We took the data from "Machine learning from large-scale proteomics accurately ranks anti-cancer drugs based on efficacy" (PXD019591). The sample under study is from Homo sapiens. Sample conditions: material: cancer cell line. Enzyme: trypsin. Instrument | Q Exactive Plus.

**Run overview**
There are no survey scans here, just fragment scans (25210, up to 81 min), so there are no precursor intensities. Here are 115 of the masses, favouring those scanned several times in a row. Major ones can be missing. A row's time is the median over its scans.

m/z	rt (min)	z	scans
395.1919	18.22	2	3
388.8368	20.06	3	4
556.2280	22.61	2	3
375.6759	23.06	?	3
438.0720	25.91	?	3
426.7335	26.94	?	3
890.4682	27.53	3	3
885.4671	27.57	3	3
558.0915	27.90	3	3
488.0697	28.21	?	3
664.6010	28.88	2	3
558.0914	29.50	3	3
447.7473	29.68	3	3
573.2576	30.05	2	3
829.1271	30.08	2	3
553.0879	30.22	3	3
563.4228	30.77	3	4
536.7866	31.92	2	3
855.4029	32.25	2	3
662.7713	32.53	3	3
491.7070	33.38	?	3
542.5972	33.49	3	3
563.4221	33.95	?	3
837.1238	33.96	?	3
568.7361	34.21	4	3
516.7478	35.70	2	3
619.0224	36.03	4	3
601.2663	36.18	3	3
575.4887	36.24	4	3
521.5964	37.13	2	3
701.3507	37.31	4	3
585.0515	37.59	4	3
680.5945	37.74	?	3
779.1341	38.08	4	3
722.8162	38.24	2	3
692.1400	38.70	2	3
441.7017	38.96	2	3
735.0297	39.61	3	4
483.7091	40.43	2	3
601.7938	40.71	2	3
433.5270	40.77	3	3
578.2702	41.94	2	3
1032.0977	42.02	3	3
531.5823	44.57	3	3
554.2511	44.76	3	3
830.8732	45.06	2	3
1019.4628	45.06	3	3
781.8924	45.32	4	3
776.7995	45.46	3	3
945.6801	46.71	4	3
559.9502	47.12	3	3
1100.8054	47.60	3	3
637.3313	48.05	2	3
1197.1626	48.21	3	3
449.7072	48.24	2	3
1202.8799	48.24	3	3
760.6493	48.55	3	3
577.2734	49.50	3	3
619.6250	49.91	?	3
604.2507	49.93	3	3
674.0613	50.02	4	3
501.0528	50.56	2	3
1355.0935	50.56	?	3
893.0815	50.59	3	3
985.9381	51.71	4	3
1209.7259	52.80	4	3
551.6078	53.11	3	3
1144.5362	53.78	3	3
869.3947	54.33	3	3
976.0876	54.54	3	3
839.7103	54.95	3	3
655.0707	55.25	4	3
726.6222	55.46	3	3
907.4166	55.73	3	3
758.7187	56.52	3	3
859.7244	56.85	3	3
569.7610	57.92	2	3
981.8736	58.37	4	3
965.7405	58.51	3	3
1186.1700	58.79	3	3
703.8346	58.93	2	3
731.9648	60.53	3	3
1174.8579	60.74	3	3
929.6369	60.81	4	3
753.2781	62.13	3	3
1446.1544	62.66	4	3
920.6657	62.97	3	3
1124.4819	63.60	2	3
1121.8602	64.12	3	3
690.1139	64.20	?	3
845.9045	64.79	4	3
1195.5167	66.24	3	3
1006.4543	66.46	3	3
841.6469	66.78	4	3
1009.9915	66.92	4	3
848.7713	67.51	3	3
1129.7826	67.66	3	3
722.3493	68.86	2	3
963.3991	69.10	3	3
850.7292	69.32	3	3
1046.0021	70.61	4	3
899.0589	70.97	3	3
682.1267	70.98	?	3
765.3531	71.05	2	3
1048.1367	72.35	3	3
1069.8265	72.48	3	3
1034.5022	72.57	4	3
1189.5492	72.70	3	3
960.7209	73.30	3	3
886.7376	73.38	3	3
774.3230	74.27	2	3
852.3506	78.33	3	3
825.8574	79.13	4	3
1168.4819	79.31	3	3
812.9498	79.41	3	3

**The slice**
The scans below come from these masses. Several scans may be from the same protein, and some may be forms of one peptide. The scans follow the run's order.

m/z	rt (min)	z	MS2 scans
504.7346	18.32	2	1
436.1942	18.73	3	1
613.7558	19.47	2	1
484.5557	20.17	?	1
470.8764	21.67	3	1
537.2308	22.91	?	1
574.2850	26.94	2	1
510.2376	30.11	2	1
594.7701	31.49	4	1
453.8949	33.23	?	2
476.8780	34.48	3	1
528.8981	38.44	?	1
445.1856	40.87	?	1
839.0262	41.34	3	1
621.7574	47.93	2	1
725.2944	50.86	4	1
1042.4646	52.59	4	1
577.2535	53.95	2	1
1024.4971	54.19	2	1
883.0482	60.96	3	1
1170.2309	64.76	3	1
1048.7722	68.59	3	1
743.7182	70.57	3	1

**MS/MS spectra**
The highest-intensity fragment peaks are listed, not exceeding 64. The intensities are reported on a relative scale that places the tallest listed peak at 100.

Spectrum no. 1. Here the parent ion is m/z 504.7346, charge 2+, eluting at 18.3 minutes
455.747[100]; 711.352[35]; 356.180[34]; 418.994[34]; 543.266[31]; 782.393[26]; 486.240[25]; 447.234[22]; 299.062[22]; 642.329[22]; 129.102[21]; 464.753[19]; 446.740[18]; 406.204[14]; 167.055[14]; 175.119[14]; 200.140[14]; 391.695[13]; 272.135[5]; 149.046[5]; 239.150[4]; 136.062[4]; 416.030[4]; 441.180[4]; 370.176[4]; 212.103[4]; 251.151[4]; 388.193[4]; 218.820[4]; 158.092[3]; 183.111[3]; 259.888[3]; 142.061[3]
Suggested sequence: KAS(ph)VHSSGR [0.99]
Labelled peaks: 175.119 [y1], 406.204 [y4], 543.266 [y5], 272.135 [y5^2], 642.329 [y6], 200.140 [b2], 158.092 [y1-NH3], 388.193 [y4-H2O], 711.352 [y7-H3PO4], 356.180 [y7-H3PO4^2], 782.393 [y8-H3PO4], 391.695 [y8-H3PO4^2], 183.111 [b2-NH3], 455.747 [precursor-H3PO4^2]

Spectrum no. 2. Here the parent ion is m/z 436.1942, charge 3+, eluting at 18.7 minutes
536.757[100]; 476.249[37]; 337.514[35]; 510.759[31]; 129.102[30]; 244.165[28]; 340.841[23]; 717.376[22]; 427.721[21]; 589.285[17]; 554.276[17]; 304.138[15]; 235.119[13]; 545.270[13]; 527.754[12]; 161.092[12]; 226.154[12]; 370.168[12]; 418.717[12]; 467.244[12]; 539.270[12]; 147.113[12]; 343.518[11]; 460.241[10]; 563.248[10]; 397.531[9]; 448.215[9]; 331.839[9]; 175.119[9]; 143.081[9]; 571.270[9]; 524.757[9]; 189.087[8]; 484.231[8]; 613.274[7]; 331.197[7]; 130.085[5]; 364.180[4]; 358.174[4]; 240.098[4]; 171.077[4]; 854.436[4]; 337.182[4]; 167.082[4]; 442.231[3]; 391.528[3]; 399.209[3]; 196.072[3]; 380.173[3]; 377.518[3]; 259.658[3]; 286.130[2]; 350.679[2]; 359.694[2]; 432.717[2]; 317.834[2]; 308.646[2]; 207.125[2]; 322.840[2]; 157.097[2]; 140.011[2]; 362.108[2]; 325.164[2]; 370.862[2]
Suggested sequence: TSS(ph)PHKEESPK [0.99]
Labelled peaks: 147.113 [y1], 244.165 [y2], 331.197 [y3], 460.241 [y4], 589.285 [y5], 717.376 [y6], 854.436 [y7], 427.721 [y7^2], 476.249 [y8^2], 317.834 [y8^3], 189.087 [b2], 129.102 [y1-H2O], 130.085 [y1-NH3], 226.154 [y2-H2O], 157.097 [y3-H2O^2], 442.231 [y4-H2O], 571.270 [y5-H2O], 350.679 [y6-NH3^2], 418.717 [y7-H2O^2], 467.244 [y8-H2O^2], 510.759 [y9-H3PO4^2], 554.276 [y10-H3PO4^2], 171.077 [b2-H2O], 161.092 [a2]

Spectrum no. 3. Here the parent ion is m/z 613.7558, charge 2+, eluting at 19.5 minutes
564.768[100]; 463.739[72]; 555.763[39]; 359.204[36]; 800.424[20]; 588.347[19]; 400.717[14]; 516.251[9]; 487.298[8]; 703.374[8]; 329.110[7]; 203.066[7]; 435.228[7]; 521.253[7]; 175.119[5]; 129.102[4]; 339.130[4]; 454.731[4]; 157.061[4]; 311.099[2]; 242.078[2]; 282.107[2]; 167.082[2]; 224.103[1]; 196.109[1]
Suggested sequence: SDGS(ph)PDTKPSR [0.99]
Labelled peaks: 175.119 [y1], 359.204 [y3], 487.298 [y4], 588.347 [y5], 703.374 [y6], 800.424 [y7], 400.717 [y7^2], 203.066 [b2], 435.228 [y8-H3PO4^2], 463.739 [y9-H3PO4^2], 521.253 [y10-H3PO4^2], 242.078 [b3-H2O], 329.110 [b4-H3PO4], 564.768 [precursor-H3PO4^2]

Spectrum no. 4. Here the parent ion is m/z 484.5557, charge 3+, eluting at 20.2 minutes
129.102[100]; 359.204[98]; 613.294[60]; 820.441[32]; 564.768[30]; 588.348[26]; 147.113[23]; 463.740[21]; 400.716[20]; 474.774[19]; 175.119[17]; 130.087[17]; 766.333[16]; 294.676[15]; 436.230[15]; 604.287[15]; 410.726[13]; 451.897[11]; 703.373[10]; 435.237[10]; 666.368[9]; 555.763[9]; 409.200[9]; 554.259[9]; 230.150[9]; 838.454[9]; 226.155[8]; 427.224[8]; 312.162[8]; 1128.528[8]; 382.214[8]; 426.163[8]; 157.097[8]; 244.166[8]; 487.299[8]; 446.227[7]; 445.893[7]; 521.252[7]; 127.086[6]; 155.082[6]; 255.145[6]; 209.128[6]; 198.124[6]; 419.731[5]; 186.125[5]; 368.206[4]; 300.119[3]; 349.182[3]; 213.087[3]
Relative to scan 3, the neutral mass is about 225.15 Da heavier. The peaks in common include scan 3's y1, y3, y4, y5, y6 and y7^2.
Suggested sequence: KPSDGS(ph)PDTKPSR [0.99]
Labelled peaks: 175.119 [y1], 359.204 [y3], 487.299 [y4], 588.348 [y5], 294.676 [y5^2], 703.373 [y6], 400.716 [y7^2], 226.155 [b2], 157.097 [b3^2], 463.740 [y9-H3PO4^2], 521.252 [y10-H3PO4^2], 1128.528 [y11-H3PO4], 564.768 [y11-H3PO4^2], 613.294 [y12-H3PO4^2], 209.128 [b2-NH3], 554.259 [b6-H3PO4], 766.333 [b8-H3PO4], 451.897 [precursor-H3PO4^3], 213.087 [PD internal], 230.150 [TK internal], 300.119 [PSD internal]

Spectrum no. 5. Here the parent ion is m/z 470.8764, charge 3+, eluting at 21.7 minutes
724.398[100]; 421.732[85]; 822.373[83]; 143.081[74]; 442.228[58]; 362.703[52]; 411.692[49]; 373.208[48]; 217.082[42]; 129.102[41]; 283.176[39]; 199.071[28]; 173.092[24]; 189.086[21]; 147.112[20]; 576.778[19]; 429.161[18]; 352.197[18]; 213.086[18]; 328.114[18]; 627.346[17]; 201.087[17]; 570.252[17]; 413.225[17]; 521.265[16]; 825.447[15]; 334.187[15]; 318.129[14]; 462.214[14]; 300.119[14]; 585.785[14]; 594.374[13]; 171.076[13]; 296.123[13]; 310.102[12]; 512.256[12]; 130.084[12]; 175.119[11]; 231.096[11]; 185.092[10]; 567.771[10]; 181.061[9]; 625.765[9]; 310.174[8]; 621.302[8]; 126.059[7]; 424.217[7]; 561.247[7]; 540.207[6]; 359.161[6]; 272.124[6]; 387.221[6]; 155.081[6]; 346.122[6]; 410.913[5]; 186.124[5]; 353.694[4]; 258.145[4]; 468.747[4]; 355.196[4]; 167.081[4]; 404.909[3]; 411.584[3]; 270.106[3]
Suggested sequence: AAESETPGKS(ph)PEK [0.99]
Labelled peaks: 147.112 [y1], 373.208 [y3], 540.207 [y4], 822.373 [y7], 411.692 [y7^2], 462.214 [y8^2], 570.252 [y10^2], 143.081 [b2], 272.124 [b3], 129.102 [y1-H2O], 258.145 [y2-H2O], 355.196 [y3-H2O], 442.228 [y4-H3PO4], 627.346 [y6-H3PO4], 724.398 [y7-H3PO4], 362.703 [y7-H3PO4^2], 825.447 [y8-H3PO4], 413.225 [y8-H3PO4^2], 521.265 [y10-H3PO4^2], 561.247 [y10-H2O^2], 585.785 [y11-H3PO4^2], 625.765 [y11-H2O^2], 621.302 [y12-H3PO4^2], 155.081 [PG internal], 173.092 [AE-CO internal], 186.124 [GK internal], 189.086 [ES-CO internal], 199.071 [ES-H2O internal], 201.087 [AE internal], 213.086 [ET-H2O internal], 217.082 [ES internal], 231.096 [ET internal], 283.176 [PGK internal], 300.119 [SET-H2O internal], 318.129 [SET internal], 328.114 [ESE-H2O internal], 346.122 [ESE internal]

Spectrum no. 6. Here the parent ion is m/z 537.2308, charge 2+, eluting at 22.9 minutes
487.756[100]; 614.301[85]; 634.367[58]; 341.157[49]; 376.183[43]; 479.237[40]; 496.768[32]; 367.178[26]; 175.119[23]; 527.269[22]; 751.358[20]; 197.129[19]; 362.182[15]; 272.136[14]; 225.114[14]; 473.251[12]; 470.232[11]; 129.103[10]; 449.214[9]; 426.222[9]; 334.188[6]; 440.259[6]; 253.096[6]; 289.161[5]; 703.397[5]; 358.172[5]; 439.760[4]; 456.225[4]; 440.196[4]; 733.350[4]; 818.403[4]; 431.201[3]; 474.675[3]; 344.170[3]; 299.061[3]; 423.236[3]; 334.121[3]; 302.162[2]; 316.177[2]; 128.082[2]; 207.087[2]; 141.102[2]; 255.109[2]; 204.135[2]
Suggested sequence: (ac)-S(ph)LHSTHNR [0.99]
Labelled peaks: 175.119 [y1], 289.161 [y2], 426.222 [y3], 527.269 [y4], 614.301 [y5], 751.358 [y6], 376.183 [y6^2], 272.136 [y2-NH3], 733.350 [y6-H2O], 367.178 [y6-H2O^2], 362.182 [b3-H3PO4], 449.214 [b4-H3PO4], 225.114 [b4-H3PO4^2]

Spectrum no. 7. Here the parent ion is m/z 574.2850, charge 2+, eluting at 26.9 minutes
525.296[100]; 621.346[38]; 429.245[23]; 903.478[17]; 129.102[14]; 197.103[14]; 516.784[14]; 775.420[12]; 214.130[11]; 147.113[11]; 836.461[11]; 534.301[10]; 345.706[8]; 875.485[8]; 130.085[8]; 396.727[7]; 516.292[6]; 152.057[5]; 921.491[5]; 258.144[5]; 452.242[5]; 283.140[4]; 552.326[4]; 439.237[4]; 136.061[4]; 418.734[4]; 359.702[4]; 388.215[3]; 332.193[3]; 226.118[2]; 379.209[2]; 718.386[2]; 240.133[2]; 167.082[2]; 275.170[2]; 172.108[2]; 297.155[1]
Suggested sequence: GRPQLS(ph)PGQK [0.99]
Labelled peaks: 147.113 [y1], 275.170 [y2], 332.193 [y3], 429.245 [y4], 214.130 [b2], 439.237 [b4], 552.326 [b5], 129.102 [y1-H2O], 130.085 [y1-NH3], 258.144 [y2-NH3], 836.461 [y8-H3PO4], 418.734 [y8-H3PO4^2], 197.103 [b2-NH3], 621.346 [b6-H3PO4], 359.702 [b7-H3PO4^2], 775.420 [b8-H3PO4], 388.215 [b8-H3PO4^2], 903.478 [b9-H3PO4], 452.242 [b9-H3PO4^2], 525.296 [precursor-H3PO4^2], 226.118 [PQ internal], 283.140 [PGQ internal]

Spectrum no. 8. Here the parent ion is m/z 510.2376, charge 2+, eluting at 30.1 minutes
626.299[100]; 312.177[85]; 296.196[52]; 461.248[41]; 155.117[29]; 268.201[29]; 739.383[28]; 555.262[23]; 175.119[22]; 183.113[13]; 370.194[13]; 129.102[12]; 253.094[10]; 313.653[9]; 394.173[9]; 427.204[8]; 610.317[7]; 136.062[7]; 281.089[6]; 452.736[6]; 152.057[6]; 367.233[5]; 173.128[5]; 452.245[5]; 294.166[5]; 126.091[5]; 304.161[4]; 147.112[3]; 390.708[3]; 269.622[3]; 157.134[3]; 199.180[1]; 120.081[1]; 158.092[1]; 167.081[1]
Suggested sequence: S(ph)LIAQDHR [0.99]
Labelled peaks: 175.119 [y1], 312.177 [y2], 427.204 [y3], 555.262 [y4], 626.299 [y5], 313.653 [y5^2], 739.383 [y6], 370.194 [y6^2], 281.089 [b2], 394.173 [b3], 158.092 [y1-NH3], 294.166 [y2-H2O], 269.622 [y4-NH3^2], 183.113 [b2-H3PO4], 296.196 [b3-H3PO4], 367.233 [b4-H3PO4], 610.317 [b6-H3PO4], 253.094 [a2], 461.248 [precursor-H3PO4^2]

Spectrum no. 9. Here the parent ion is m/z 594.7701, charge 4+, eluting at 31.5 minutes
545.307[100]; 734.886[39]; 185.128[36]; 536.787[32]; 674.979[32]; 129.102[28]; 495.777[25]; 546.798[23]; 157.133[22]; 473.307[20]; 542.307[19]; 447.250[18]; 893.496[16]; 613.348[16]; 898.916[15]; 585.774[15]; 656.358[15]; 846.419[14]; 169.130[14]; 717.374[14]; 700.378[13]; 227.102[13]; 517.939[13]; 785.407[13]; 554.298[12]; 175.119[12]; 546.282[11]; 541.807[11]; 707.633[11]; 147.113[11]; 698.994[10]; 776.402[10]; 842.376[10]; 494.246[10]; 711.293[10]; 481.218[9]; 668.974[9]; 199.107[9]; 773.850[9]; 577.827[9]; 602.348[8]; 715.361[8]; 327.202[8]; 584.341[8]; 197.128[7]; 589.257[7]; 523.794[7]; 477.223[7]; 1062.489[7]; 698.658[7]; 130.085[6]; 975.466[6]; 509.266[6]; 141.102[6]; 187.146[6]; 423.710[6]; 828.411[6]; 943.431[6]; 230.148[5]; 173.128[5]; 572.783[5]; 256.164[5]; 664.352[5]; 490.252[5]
Suggested sequence: IAAPELHKGDS(ph)DSEEDEPTKK [0.95]
Labelled peaks: 147.113 [y1], 473.307 [y4], 602.348 [y5], 717.374 [y6], 846.419 [y7], 423.710 [y7^2], 975.466 [y8], 1062.489 [y9], 589.257 [y10^2], 707.633 [y18^3], 185.128 [b2], 256.164 [b3], 129.102 [y1-H2O], 130.085 [y1-NH3], 584.341 [y5-H2O], 828.411 [y7-H2O], 773.850 [y14-H3PO4^2], 842.376 [y15-H3PO4^2], 898.916 [y16-H3PO4^2], 157.133 [a2], 327.202 [PTK internal]

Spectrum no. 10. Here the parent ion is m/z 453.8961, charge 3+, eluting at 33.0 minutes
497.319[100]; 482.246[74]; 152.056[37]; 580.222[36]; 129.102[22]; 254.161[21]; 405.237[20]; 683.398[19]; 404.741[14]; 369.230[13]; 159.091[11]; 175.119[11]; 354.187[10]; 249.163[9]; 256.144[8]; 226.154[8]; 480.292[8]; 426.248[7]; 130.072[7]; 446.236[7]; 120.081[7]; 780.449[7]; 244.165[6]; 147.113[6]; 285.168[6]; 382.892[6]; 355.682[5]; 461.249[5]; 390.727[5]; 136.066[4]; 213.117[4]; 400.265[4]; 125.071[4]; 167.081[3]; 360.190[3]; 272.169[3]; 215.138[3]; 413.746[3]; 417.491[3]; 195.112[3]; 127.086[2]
Suggested sequence: RQS(ph)AGPWPRPK [0.99]
Labelled peaks: 147.113 [y1], 244.165 [y2], 400.265 [y3], 497.319 [y4], 249.163 [y4^2], 683.398 [y5], 780.449 [y6], 390.727 [y6^2], 285.168 [b2], 580.222 [b5], 129.102 [y1-H2O], 226.154 [y2-H2O], 480.292 [y4-NH3], 354.187 [b3-H3PO4], 213.117 [b4-H3PO4^2], 482.246 [b5-H3PO4], 254.161 [PR internal], 159.091 [W immonium]

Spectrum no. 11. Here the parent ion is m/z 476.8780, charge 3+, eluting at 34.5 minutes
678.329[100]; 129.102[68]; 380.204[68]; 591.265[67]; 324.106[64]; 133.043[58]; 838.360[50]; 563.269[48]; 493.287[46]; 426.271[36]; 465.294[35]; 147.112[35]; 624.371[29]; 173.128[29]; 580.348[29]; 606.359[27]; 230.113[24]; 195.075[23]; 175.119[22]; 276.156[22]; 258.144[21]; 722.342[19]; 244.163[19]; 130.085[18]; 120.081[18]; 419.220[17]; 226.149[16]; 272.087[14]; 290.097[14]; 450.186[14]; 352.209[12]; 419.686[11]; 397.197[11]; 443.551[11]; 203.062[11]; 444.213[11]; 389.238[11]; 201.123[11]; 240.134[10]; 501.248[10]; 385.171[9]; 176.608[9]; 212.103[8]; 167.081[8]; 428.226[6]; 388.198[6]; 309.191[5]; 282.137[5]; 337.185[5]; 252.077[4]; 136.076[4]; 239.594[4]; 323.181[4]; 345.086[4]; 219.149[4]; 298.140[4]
Suggested sequence: RS(ph)PGLC(cam)SDSLEK [0.99]
Labelled peaks: 147.112 [y1], 276.156 [y2], 389.238 [y3], 678.329 [y6], 838.360 [y7], 419.686 [y7^2], 324.106 [b2], 239.594 [b4^2], 591.265 [b5], 129.102 [y1-H2O], 130.085 [y1-NH3], 258.144 [y2-H2O], 323.181 [b3-H3PO4], 380.204 [b4-H3PO4], 493.287 [b5-H3PO4], 563.269 [a5], 173.128 [SL-CO internal], 201.123 [SL internal], 272.087 [SDS-H2O internal], 290.097 [SDS internal], 133.043 [C(cam) immonium]

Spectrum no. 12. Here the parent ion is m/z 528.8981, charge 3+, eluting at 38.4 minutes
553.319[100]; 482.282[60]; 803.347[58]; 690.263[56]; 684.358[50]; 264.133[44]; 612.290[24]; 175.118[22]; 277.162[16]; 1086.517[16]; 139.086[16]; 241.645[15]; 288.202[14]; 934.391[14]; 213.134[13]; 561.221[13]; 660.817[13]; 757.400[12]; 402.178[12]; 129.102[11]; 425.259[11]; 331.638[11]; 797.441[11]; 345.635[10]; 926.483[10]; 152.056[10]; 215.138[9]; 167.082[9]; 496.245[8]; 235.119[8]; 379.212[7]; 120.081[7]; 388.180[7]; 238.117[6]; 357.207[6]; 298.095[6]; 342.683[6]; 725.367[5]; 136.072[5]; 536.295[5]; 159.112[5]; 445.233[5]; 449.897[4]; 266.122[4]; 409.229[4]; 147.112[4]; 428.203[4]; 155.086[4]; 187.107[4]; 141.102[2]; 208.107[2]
Suggested sequence: S(ph)PPHC(cam)ELMAGHLR [0.99]
Labelled peaks: 175.118 [y1], 288.202 [y2], 425.259 [y3], 213.134 [y3^2], 482.282 [y4], 241.645 [y4^2], 553.319 [y5], 277.162 [y5^2], 684.358 [y6], 342.683 [y6^2], 797.441 [y7], 926.483 [y8], 1086.517 [y9], 612.290 [y10^2], 660.817 [y11^2], 536.295 [y5-NH3], 167.082 [b2-H3PO4], 264.133 [b3-H3PO4], 561.221 [b5-H3PO4], 690.263 [b6-H3PO4], 345.635 [b6-H3PO4^2], 803.347 [b7-H3PO4], 402.178 [b7-H3PO4^2], 934.391 [b8-H3PO4], 235.119 [PH internal], 266.122 [AGH internal], 298.095 [HC(cam) internal]

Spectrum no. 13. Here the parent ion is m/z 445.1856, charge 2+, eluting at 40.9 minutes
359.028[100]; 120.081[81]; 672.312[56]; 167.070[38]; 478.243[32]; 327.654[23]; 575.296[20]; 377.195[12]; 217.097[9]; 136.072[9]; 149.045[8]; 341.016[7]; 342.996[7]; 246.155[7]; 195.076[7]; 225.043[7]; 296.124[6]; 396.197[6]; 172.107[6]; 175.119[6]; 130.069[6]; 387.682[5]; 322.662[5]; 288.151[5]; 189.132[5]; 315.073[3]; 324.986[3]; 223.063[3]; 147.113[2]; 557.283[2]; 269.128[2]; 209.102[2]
Suggested sequence: S(ph)FPTMAR [0.99]
Labelled peaks: 175.119 [y1], 246.155 [y2], 377.195 [y3], 478.243 [y4], 575.296 [y5], 288.151 [y5^2], 315.073 [b2], 557.283 [y5-H2O], 217.097 [b2-H3PO4], 396.197 [precursor-H3PO4^2], 120.081 [F immonium]

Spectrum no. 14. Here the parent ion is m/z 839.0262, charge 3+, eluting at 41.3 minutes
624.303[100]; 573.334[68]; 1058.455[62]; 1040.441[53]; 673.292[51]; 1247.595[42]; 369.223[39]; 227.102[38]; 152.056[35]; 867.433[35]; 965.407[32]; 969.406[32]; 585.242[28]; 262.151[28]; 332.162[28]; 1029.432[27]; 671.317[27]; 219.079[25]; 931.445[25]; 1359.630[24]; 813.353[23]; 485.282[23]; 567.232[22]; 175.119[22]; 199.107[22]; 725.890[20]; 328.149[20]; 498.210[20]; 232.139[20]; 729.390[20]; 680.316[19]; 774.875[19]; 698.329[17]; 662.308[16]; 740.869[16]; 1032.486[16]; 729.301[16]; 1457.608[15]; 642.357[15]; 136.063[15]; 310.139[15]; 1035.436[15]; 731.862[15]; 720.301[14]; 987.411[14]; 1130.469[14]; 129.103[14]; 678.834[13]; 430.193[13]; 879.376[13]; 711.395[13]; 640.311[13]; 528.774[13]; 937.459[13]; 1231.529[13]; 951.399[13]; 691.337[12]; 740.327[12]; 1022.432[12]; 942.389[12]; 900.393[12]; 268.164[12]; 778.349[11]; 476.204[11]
Suggested sequence: HTGMASIDSSAPETTSDSS(ph)PTLSR [0.98]
Labelled peaks: 175.119 [y1], 262.151 [y2], 573.334 [y5], 740.327 [y6], 942.389 [y8], 1029.432 [y9], 1130.469 [y10], 1231.529 [y11], 1457.608 [y13], 729.301 [y13^2], 498.210 [b5], 585.242 [b6], 698.329 [b7], 813.353 [b8], 900.393 [b9], 987.411 [b10], 1058.455 [b11], 642.357 [y6-H3PO4], 729.390 [y7-H3PO4], 931.445 [y9-H3PO4], 1032.486 [y10-H3PO4], 1359.630 [y13-H3PO4], 720.301 [y13-H2O^2], 567.232 [b6-H2O], 680.316 [b7-H2O], 969.406 [b10-H2O], 1040.441 [b11-H2O], 778.349 [b16-H2O^2], 879.376 [b18-H2O^2], 199.107 [PT internal], 227.102 [PE internal], 310.139 [PET-H2O internal], 328.149 [PET internal]

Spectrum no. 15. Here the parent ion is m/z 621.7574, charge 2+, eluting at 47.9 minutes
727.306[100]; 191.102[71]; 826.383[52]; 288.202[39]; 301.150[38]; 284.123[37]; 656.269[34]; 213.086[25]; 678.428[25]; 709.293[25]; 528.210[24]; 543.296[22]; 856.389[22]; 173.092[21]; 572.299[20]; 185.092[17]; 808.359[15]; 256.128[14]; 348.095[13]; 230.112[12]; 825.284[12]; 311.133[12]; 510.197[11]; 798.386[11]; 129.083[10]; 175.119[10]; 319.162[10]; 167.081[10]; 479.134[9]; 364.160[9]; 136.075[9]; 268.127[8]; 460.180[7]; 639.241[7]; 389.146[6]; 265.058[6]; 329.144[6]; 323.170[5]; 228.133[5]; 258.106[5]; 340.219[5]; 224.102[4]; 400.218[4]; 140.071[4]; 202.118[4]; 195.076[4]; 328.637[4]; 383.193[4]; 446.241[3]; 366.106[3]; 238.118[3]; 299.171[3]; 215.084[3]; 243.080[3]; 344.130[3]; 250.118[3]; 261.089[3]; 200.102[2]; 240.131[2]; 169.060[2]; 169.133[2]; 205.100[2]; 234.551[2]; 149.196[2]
Suggested sequence: S(ph)PTMEQAVQTA [0.98]
Labelled peaks: 191.102 [y2], 319.162 [y3], 265.058 [b2], 366.106 [b3], 825.284 [b7], 173.092 [y2-H2O], 301.150 [y3-H2O], 400.218 [y4-H2O], 167.081 [b2-H3PO4], 268.127 [b3-H3PO4], 348.095 [b3-H2O], 479.134 [b4-H2O], 528.210 [b5-H3PO4], 656.269 [b6-H3PO4], 727.306 [b7-H3PO4], 826.383 [b8-H3PO4], 200.102 [QA internal], 202.118 [QT-CO internal], 228.133 [VQ internal], 230.112 [QT internal], 243.080 [ME-H2O internal], 258.106 [EQ internal], 261.089 [ME internal], 299.171 [QAV internal], 311.133 [EQA-H2O internal], 329.144 [EQA internal], 389.146 [MEQ internal]

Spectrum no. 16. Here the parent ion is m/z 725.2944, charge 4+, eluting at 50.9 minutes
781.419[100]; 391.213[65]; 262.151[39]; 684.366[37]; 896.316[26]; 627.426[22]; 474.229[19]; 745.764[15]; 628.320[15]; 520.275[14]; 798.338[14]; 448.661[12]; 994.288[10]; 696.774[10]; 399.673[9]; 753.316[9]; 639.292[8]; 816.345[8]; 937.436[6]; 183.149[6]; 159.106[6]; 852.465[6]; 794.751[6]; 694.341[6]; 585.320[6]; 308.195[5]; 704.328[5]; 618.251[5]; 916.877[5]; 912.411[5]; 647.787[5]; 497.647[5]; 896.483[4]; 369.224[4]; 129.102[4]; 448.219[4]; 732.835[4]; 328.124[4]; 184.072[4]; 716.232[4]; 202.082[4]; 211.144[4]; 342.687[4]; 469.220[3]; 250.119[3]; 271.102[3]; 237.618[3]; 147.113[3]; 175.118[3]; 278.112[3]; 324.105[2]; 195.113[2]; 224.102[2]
Suggested sequence: S(ph)RS(ph)RS(ph)PT(ph)PPSSAGLGSNSAPPIPDSR [0.70]; S(ph)RS(ph)RS(ph)PTPPSS(ph)AGLGSNSAPPIPDSR [0.05]; anything else [0.25]
Too few site-determining ions to place the modification firmly.
Labelled peaks for the leading candidate: 175.118 [y1], 262.151 [y2], 474.229 [y4], 237.618 [y4^2], 684.366 [y6], 342.687 [y6^2], 781.419 [y7], 391.213 [y7^2], 324.105 [b2], 794.751 [b13^2], 716.232 [b5-H3PO4], 994.288 [b7-H3PO4], 497.647 [b7-H3PO4^2], 745.764 [b13-H3PO4^2], 183.149 [PI-CO internal], 184.072 [SN-H2O internal], 195.113 [PP internal], 202.082 [SN internal], 211.144 [PI internal], 308.195 [PPI internal], 520.275 [PPIPD internal]

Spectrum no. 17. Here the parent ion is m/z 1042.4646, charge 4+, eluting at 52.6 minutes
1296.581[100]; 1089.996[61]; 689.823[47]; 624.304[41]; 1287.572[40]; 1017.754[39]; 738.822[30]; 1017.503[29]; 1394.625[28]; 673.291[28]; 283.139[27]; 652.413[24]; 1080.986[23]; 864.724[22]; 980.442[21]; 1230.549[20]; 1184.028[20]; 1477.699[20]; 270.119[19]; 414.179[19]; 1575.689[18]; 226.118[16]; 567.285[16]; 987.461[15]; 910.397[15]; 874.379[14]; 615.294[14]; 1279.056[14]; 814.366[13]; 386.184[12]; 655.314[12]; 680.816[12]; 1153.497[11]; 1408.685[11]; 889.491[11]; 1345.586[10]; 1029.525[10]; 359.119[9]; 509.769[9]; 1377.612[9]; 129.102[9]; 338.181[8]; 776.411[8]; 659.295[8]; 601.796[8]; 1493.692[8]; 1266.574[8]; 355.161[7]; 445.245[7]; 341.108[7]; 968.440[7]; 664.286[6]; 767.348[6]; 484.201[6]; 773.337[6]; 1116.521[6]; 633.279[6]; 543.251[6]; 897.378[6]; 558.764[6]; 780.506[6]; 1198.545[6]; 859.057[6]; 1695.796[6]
Suggested sequence: S(ph)PPREQVIEDNMVPQGMPEQETTVGAIQDHTESSVHN [0.99]
Labelled peaks: 270.119 [y2], 543.251 [y5], 773.337 [y7], 910.397 [y8], 1153.497 [y10], 1266.574 [y11], 1394.625 [y13], 1493.692 [y14], 1695.796 [y16], 1089.996 [y20^2], 1184.028 [y22^2], 1296.581 [y24^2], 864.724 [y24^3], 874.379 [b7], 987.461 [b8], 1116.521 [b9], 558.764 [b9^2], 1345.586 [b11], 673.291 [b11^2], 738.822 [b12^2], 1575.689 [b13], 1377.612 [y13-NH3], 968.440 [y18-NH3^2], 1080.986 [y20-H2O^2], 1287.572 [y24-H2O^2], 776.411 [b7-H3PO4], 889.491 [b8-H3PO4], 445.245 [b8-H3PO4^2], 509.769 [b9-H3PO4^2], 567.285 [b10-H3PO4^2], 624.304 [b11-H3PO4^2], 664.286 [b11-H2O^2], 689.823 [b12-H3PO4^2], 1477.699 [b13-H3PO4], 226.118 [PQ internal], 283.139 [PQG internal], 341.108 [EDN-H2O internal], 355.161 [PEQ internal], 359.119 [EDN internal], 414.179 [PQGM internal], 484.201 [PEQE internal]

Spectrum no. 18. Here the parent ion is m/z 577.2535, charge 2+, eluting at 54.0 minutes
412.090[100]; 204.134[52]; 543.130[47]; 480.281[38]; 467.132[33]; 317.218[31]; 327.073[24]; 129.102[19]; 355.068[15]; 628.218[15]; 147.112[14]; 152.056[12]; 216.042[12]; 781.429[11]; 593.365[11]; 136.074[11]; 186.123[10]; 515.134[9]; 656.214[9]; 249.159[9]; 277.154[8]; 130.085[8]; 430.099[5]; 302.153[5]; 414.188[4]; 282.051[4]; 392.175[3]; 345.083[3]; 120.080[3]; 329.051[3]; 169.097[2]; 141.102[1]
Suggested sequence: EY(ph)GMIYLGK [0.99]
Labelled peaks: 147.112 [y1], 204.134 [y2], 317.218 [y3], 480.281 [y4], 593.365 [y5], 781.429 [y7], 430.099 [b3], 129.102 [y1-H2O], 130.085 [y1-NH3], 186.123 [y2-H2O], 355.068 [b2-H2O], 412.090 [b3-H2O], 543.130 [b4-H2O], 656.214 [b5-H2O], 345.083 [a2], 249.159 [IY-CO internal], 277.154 [IY internal], 302.153 [GMI internal], 136.074 [Y immonium], 216.042 [Y(ph) immonium]

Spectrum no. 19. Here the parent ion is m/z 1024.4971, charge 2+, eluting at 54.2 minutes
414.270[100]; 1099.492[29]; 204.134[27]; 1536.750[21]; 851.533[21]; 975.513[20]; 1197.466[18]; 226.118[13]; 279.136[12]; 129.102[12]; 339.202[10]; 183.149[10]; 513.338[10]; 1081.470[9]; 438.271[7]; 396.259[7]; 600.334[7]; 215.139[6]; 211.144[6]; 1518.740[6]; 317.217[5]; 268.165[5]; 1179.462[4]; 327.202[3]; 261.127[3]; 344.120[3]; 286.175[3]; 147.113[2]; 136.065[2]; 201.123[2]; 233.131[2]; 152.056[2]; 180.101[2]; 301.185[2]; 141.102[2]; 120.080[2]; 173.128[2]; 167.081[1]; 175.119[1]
Suggested sequence: KATNES(ph)EDEIPQLVPIGK [0.85]; anything else [0.15]
Labelled peaks: 147.113 [y1], 204.134 [y2], 317.217 [y3], 414.270 [y4], 513.338 [y5], 851.533 [y8], 301.185 [b3], 1197.466 [b10], 129.102 [y1-H2O], 396.259 [y4-H2O], 1099.492 [b10-H3PO4], 1179.462 [b10-H2O], 1536.750 [b14-H3PO4], 975.513 [precursor-H3PO4^2], 183.149 [IP-CO internal], 211.144 [IP internal], 226.118 [PQ internal], 268.165 [PIG internal], 339.202 [IPQ internal], 438.271 [PQLV internal]

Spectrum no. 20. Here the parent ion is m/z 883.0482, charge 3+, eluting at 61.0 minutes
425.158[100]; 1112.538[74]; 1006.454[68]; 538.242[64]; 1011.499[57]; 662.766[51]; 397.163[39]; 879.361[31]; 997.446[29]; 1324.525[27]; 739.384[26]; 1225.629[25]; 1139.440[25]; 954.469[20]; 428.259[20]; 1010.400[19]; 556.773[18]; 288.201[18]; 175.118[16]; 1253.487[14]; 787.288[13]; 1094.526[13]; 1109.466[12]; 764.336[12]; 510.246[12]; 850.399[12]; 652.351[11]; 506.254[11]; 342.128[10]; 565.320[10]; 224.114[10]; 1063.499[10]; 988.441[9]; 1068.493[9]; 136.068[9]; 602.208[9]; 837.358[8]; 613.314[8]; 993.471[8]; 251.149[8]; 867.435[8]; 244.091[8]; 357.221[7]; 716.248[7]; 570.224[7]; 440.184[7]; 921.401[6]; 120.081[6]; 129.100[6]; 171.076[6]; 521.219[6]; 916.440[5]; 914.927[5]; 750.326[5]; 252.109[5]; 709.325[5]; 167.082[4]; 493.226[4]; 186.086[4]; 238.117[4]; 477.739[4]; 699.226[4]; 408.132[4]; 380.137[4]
Suggested sequence: (ac)-MNHLPEDMENALTGSQSSHAS(ph)LR [0.99]
Labelled peaks: 175.118 [y1], 288.201 [y2], 750.326 [y6], 837.358 [y7], 1109.466 [y10], 425.158 [b3], 538.242 [b4], 764.336 [b6], 879.361 [b7], 440.184 [b7^2], 1010.400 [b8], 1139.440 [b9], 570.224 [b9^2], 1253.487 [b10], 1324.525 [b11], 662.766 [b11^2], 357.221 [y3-H3PO4], 428.259 [y4-H3PO4], 565.320 [y5-H3PO4], 652.351 [y6-H3PO4], 739.384 [y7-H3PO4], 867.435 [y8-H3PO4], 954.469 [y9-H3PO4], 477.739 [y9-H3PO4^2], 1011.499 [y10-H3PO4], 506.254 [y10-H3PO4^2], 1112.538 [y11-H3PO4], 556.773 [y11-H3PO4^2], 1225.629 [y12-H3PO4], 613.314 [y12-H3PO4^2], 1006.454 [y19-H3PO4^2], 408.132 [b3-NH3], 521.219 [b4-NH3], 397.163 [a3], 510.246 [a4], 186.086 [NA internal], 224.114 [NH-CO internal], 244.091 [EN internal], 251.149 [HL internal], 252.109 [NH internal], 342.128 [PED internal], 602.208 [PEDME internal], 716.248 [PEDMEN internal]

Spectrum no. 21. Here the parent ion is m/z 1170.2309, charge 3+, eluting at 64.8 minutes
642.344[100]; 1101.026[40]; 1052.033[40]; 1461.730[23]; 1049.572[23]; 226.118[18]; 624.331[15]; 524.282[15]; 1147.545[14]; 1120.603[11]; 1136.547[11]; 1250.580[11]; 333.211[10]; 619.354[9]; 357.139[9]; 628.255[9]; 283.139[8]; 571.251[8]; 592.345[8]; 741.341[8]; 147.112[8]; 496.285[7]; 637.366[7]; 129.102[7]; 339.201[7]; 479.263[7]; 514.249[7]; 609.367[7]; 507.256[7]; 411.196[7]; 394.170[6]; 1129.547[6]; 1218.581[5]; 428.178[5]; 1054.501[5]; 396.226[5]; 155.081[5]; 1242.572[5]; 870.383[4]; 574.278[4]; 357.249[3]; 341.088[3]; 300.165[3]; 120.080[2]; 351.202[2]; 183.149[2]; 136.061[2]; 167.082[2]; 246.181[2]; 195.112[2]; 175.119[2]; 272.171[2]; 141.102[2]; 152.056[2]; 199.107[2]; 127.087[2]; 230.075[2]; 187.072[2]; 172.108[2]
Suggested sequence: GAGPQLLEELDNAPGSDAAELELAPART(ph)PPDSVK [0.90]
Labelled peaks: 147.112 [y1], 246.181 [y2], 333.211 [y3], 642.344 [y6], 1147.545 [y10], 574.278 [y10^2], 1218.581 [y11], 1101.026 [y21^2], 1136.547 [y22^2], 283.139 [b4], 411.196 [b5], 524.282 [b6], 637.366 [b7], 129.102 [y1-H2O], 624.331 [y6-H2O], 1049.572 [y10-H3PO4], 1129.547 [y10-H2O], 1120.603 [y11-H3PO4], 1052.033 [y21-H3PO4^2], 1242.572 [y24-NH3^2], 394.170 [b5-NH3], 507.256 [b6-NH3], 619.354 [b7-H2O], 496.285 [a6], 609.367 [a7], 127.087 [GP-CO internal], 155.081 [GP internal], 187.072 [DA internal], 195.112 [PP internal], 226.118 [PQ internal], 230.075 [DN internal], 339.201 [PQL internal], 357.139 [PGSD internal], 396.226 [GPQL internal], 428.178 [PGSDA internal]

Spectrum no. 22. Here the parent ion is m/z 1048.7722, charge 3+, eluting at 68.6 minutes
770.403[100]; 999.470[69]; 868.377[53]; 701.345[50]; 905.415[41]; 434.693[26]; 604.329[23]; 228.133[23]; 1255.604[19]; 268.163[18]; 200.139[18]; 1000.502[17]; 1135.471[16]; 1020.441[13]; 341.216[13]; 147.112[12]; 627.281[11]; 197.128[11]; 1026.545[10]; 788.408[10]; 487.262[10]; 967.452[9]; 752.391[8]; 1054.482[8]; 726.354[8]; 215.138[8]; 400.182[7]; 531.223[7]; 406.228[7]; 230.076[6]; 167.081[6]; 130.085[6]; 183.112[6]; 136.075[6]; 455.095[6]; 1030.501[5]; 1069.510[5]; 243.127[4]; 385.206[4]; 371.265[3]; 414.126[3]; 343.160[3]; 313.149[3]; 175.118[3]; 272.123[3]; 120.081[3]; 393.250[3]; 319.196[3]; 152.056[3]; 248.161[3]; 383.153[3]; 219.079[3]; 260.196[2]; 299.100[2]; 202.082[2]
Suggested sequence: LTALNDSSLDLSMDSDNS(ph)MSVPS(ph)PTSATK [0.35]; LTALNDSSLDLS(ph)MDSDNSMSVPS(ph)PTSATK [0.25]; LTALNDSSLDLSMDS(ph)DNSMSVPS(ph)PTSATK [0.20]; anything else [0.20]
Too few site-determining ions to place the modification firmly.
Labelled peaks for the leading candidate: 147.112 [y1], 248.161 [y2], 319.196 [y3], 406.228 [y4], 604.329 [y6], 868.377 [y8], 434.693 [y8^2], 967.452 [y9], 1054.482 [y10], 215.138 [b2], 1030.501 [b10], 130.085 [y1-NH3], 770.403 [y8-H3PO4], 197.128 [b2-H2O], 268.163 [b3-H2O], 200.139 [LN-CO internal], 202.082 [ND-CO internal], 219.079 [SM internal], 228.133 [LN internal], 230.076 [ND internal], 343.160 [LND internal]

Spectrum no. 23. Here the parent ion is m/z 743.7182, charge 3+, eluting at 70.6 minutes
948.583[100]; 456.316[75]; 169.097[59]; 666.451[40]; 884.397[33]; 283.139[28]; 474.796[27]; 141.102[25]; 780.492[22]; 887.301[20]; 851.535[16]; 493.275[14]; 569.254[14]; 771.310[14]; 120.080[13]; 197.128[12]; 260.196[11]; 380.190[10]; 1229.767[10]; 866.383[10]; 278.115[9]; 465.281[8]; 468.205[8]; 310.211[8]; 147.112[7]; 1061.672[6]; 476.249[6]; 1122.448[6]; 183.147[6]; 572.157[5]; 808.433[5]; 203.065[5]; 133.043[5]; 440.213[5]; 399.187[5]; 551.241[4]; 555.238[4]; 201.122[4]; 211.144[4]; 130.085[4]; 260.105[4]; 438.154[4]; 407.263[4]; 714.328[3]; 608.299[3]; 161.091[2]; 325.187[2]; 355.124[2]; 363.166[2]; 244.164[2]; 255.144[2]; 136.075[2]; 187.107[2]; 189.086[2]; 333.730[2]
Suggested sequence: TSS(ph)TDLSDIPALPANPIPVIK [0.60]; TSST(ph)DLSDIPALPANPIPVIK [0.25]; TS(ph)STDLSDIPALPANPIPVIK [0.05]
Too few site-determining ions to place the modification firmly.
Labelled peaks for the leading candidate: 147.112 [y1], 260.196 [y2], 456.316 [y4], 666.451 [y6], 333.730 [y6^2], 780.492 [y7], 851.535 [y8], 948.583 [y9], 474.796 [y9^2], 1061.672 [y10], 1229.767 [y12], 189.086 [b2], 572.157 [b5], 887.301 [b8], 130.085 [y1-NH3], 161.091 [a2], 141.102 [PA-CO internal], 169.097 [PA internal], 183.147 [IP-CO internal], 197.128 [PV internal], 201.122 [LS internal], 203.065 [SD internal], 211.144 [IP internal], 283.139 [PAN internal], 310.211 [IPV internal], 325.187 [NPI internal], 380.190 [PANP internal], 407.263 [PIPV internal], 493.275 [PANPI internal]

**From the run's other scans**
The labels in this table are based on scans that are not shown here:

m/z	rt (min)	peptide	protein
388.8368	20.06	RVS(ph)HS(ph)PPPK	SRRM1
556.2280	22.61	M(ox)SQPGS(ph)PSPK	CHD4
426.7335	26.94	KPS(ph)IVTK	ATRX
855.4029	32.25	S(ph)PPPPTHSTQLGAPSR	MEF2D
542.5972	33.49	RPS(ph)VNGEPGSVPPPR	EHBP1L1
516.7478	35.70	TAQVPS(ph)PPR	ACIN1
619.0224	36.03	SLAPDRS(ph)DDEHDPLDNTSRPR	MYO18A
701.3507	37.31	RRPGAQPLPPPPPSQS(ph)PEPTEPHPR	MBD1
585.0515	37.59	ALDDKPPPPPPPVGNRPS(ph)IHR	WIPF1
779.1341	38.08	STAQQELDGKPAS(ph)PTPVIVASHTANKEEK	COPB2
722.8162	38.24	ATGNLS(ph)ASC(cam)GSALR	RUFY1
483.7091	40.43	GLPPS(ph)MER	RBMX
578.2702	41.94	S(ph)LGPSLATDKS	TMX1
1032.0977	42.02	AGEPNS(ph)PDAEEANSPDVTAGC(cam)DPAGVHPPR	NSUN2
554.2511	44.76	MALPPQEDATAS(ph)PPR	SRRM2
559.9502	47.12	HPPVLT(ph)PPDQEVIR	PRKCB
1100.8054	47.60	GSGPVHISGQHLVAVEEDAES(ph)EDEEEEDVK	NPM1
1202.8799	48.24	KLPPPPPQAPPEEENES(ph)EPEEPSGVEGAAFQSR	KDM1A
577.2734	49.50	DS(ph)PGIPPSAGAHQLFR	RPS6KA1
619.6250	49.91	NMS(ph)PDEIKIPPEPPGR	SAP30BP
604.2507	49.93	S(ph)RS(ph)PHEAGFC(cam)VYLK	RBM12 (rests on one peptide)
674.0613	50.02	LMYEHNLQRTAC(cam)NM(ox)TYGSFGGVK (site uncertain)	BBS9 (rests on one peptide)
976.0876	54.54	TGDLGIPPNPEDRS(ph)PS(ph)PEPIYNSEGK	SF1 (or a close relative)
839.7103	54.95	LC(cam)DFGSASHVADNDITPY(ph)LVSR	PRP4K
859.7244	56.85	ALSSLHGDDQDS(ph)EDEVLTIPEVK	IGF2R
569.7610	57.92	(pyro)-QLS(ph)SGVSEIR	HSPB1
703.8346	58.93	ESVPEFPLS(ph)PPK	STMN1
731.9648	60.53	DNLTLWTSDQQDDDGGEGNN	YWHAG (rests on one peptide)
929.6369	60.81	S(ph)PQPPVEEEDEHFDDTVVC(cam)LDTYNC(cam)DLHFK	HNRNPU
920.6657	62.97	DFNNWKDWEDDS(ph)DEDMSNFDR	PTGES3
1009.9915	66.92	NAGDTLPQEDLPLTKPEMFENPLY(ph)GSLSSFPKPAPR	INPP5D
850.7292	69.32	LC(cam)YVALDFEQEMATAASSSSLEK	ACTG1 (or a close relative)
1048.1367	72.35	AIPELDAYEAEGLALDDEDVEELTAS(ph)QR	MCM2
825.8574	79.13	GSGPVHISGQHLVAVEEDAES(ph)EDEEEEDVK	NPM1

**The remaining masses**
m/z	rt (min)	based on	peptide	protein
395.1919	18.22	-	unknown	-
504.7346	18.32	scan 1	KAS(ph)VHSSGR	SUPT16H
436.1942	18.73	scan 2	TSS(ph)PHKEESPK	PAPOLA
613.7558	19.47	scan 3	SDGS(ph)PDTKPSR	PRCC
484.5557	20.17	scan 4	KPSDGS(ph)PDTKPSR	PRCC
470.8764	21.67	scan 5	AAESETPGKS(ph)PEK	RSL1D1
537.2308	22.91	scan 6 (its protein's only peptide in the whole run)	(ac)-S(ph)LHSTHNR	KIF14 (rests on one peptide)
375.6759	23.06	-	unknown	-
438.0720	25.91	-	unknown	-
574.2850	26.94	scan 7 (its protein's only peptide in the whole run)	GRPQLS(ph)PGQK	NCF2 (rests on one peptide)
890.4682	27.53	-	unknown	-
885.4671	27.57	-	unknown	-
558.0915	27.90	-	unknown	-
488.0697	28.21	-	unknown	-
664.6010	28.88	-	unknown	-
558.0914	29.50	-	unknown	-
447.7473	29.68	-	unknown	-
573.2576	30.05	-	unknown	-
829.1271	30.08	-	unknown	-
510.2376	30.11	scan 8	S(ph)LIAQDHR	ARHGEF10
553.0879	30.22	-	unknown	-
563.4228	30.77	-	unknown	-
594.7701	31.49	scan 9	IAAPELHKGDS(ph)DSEEDEPTKK	PRCC
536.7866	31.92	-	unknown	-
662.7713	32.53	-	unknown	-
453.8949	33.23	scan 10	RQS(ph)AGPWPRPK	RASAL3
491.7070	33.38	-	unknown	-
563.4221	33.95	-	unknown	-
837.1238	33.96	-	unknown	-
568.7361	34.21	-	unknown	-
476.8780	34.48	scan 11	RS(ph)PGLC(cam)SDSLEK	ZNF318
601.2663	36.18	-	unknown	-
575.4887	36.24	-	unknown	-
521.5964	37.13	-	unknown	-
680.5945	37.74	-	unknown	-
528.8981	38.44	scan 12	S(ph)PPHC(cam)ELMAGHLR	CHERP
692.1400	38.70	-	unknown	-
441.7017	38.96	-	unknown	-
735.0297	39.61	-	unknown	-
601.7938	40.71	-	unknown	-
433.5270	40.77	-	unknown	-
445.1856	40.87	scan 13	S(ph)FPTMAR	VIRMA
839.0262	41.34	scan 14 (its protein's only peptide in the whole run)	HTGMASIDSSAPETTSDSS(ph)PTLSR	ZSWIM8 (rests on one peptide)
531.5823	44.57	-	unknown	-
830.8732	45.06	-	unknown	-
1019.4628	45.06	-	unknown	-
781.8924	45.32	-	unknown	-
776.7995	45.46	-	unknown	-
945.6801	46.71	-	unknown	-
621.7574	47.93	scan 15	S(ph)PTMEQAVQTA	LSM14A
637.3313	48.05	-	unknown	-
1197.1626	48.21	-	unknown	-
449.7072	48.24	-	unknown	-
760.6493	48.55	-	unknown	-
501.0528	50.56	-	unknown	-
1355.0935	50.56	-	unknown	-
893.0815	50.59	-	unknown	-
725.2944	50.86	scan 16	S(ph)RS(ph)RS(ph)PT(ph)PPSSAGLGSNSAPPIPDSR (uncertain)	CHERP, if the peptide is right
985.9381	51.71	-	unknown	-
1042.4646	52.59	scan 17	S(ph)PPREQVIEDNMVPQGMPEQETTVGAIQDHTESSVHN	ZNF318
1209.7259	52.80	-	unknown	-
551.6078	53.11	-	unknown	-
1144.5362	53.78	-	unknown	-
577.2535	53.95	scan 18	EY(ph)GMIYLGK	SND1
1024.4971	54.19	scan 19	KATNES(ph)EDEIPQLVPIGK	RSL1D1
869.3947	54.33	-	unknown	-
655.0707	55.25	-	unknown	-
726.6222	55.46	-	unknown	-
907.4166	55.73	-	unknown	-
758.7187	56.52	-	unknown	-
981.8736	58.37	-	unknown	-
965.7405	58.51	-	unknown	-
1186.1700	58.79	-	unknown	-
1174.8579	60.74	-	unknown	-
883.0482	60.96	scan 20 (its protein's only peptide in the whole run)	(ac)-MNHLPEDMENALTGSQSSHAS(ph)LR	STARD3NL (rests on one peptide)
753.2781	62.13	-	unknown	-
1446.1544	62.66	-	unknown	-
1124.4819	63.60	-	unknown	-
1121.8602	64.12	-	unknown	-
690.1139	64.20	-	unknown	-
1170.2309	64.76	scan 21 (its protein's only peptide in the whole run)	GAGPQLLEELDNAPGSDAAELELAPART(ph)PPDSVK	ZNHIT2 (rests on one peptide)
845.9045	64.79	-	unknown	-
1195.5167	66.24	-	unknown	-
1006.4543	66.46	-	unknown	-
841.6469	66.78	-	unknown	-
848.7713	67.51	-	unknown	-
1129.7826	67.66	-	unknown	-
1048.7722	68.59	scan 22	LTALNDSSLDLSMDSDNS(ph)MSVPS(ph)PTSATK (only a guess)	PAPOLA, if the peptide is right
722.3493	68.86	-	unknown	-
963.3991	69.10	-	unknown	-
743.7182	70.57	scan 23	TSS(ph)TDLSDIPALPANPIPVIK (site uncertain)	PAPOLA
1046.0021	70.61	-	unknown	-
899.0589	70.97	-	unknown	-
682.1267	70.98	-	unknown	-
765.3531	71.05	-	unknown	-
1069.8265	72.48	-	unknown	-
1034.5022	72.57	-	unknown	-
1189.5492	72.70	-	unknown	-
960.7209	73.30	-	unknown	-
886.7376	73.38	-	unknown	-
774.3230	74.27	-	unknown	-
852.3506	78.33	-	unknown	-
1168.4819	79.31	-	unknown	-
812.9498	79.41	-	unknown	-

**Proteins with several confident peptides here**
- Scans 2 and 23: 2 peptides of Poly(A) polymerase alpha (PAPOLA, P51003). These scans cover residues 652-662 and 716-736 of its 745 residues. Scan 22 may belong here too.
- Scans 3, 4 and 9: 3 peptides of Proline-rich protein PRCC (PRCC, Q92733). These scans cover residues 147-167 and 207-219 of its 491 residues.
- Scans 5 and 19: 2 peptides of Ribosomal L1 domain-containing protein 1 (RSL1D1, O76021). These scans cover residues 356-373 and 418-430 of its 490 residues.
- Scans 11 and 17: 2 peptides of Zinc finger protein 318 (ZNF318, Q5VUA4). These scans cover residues 135-146 and 2243-2279 of its 2279 residues.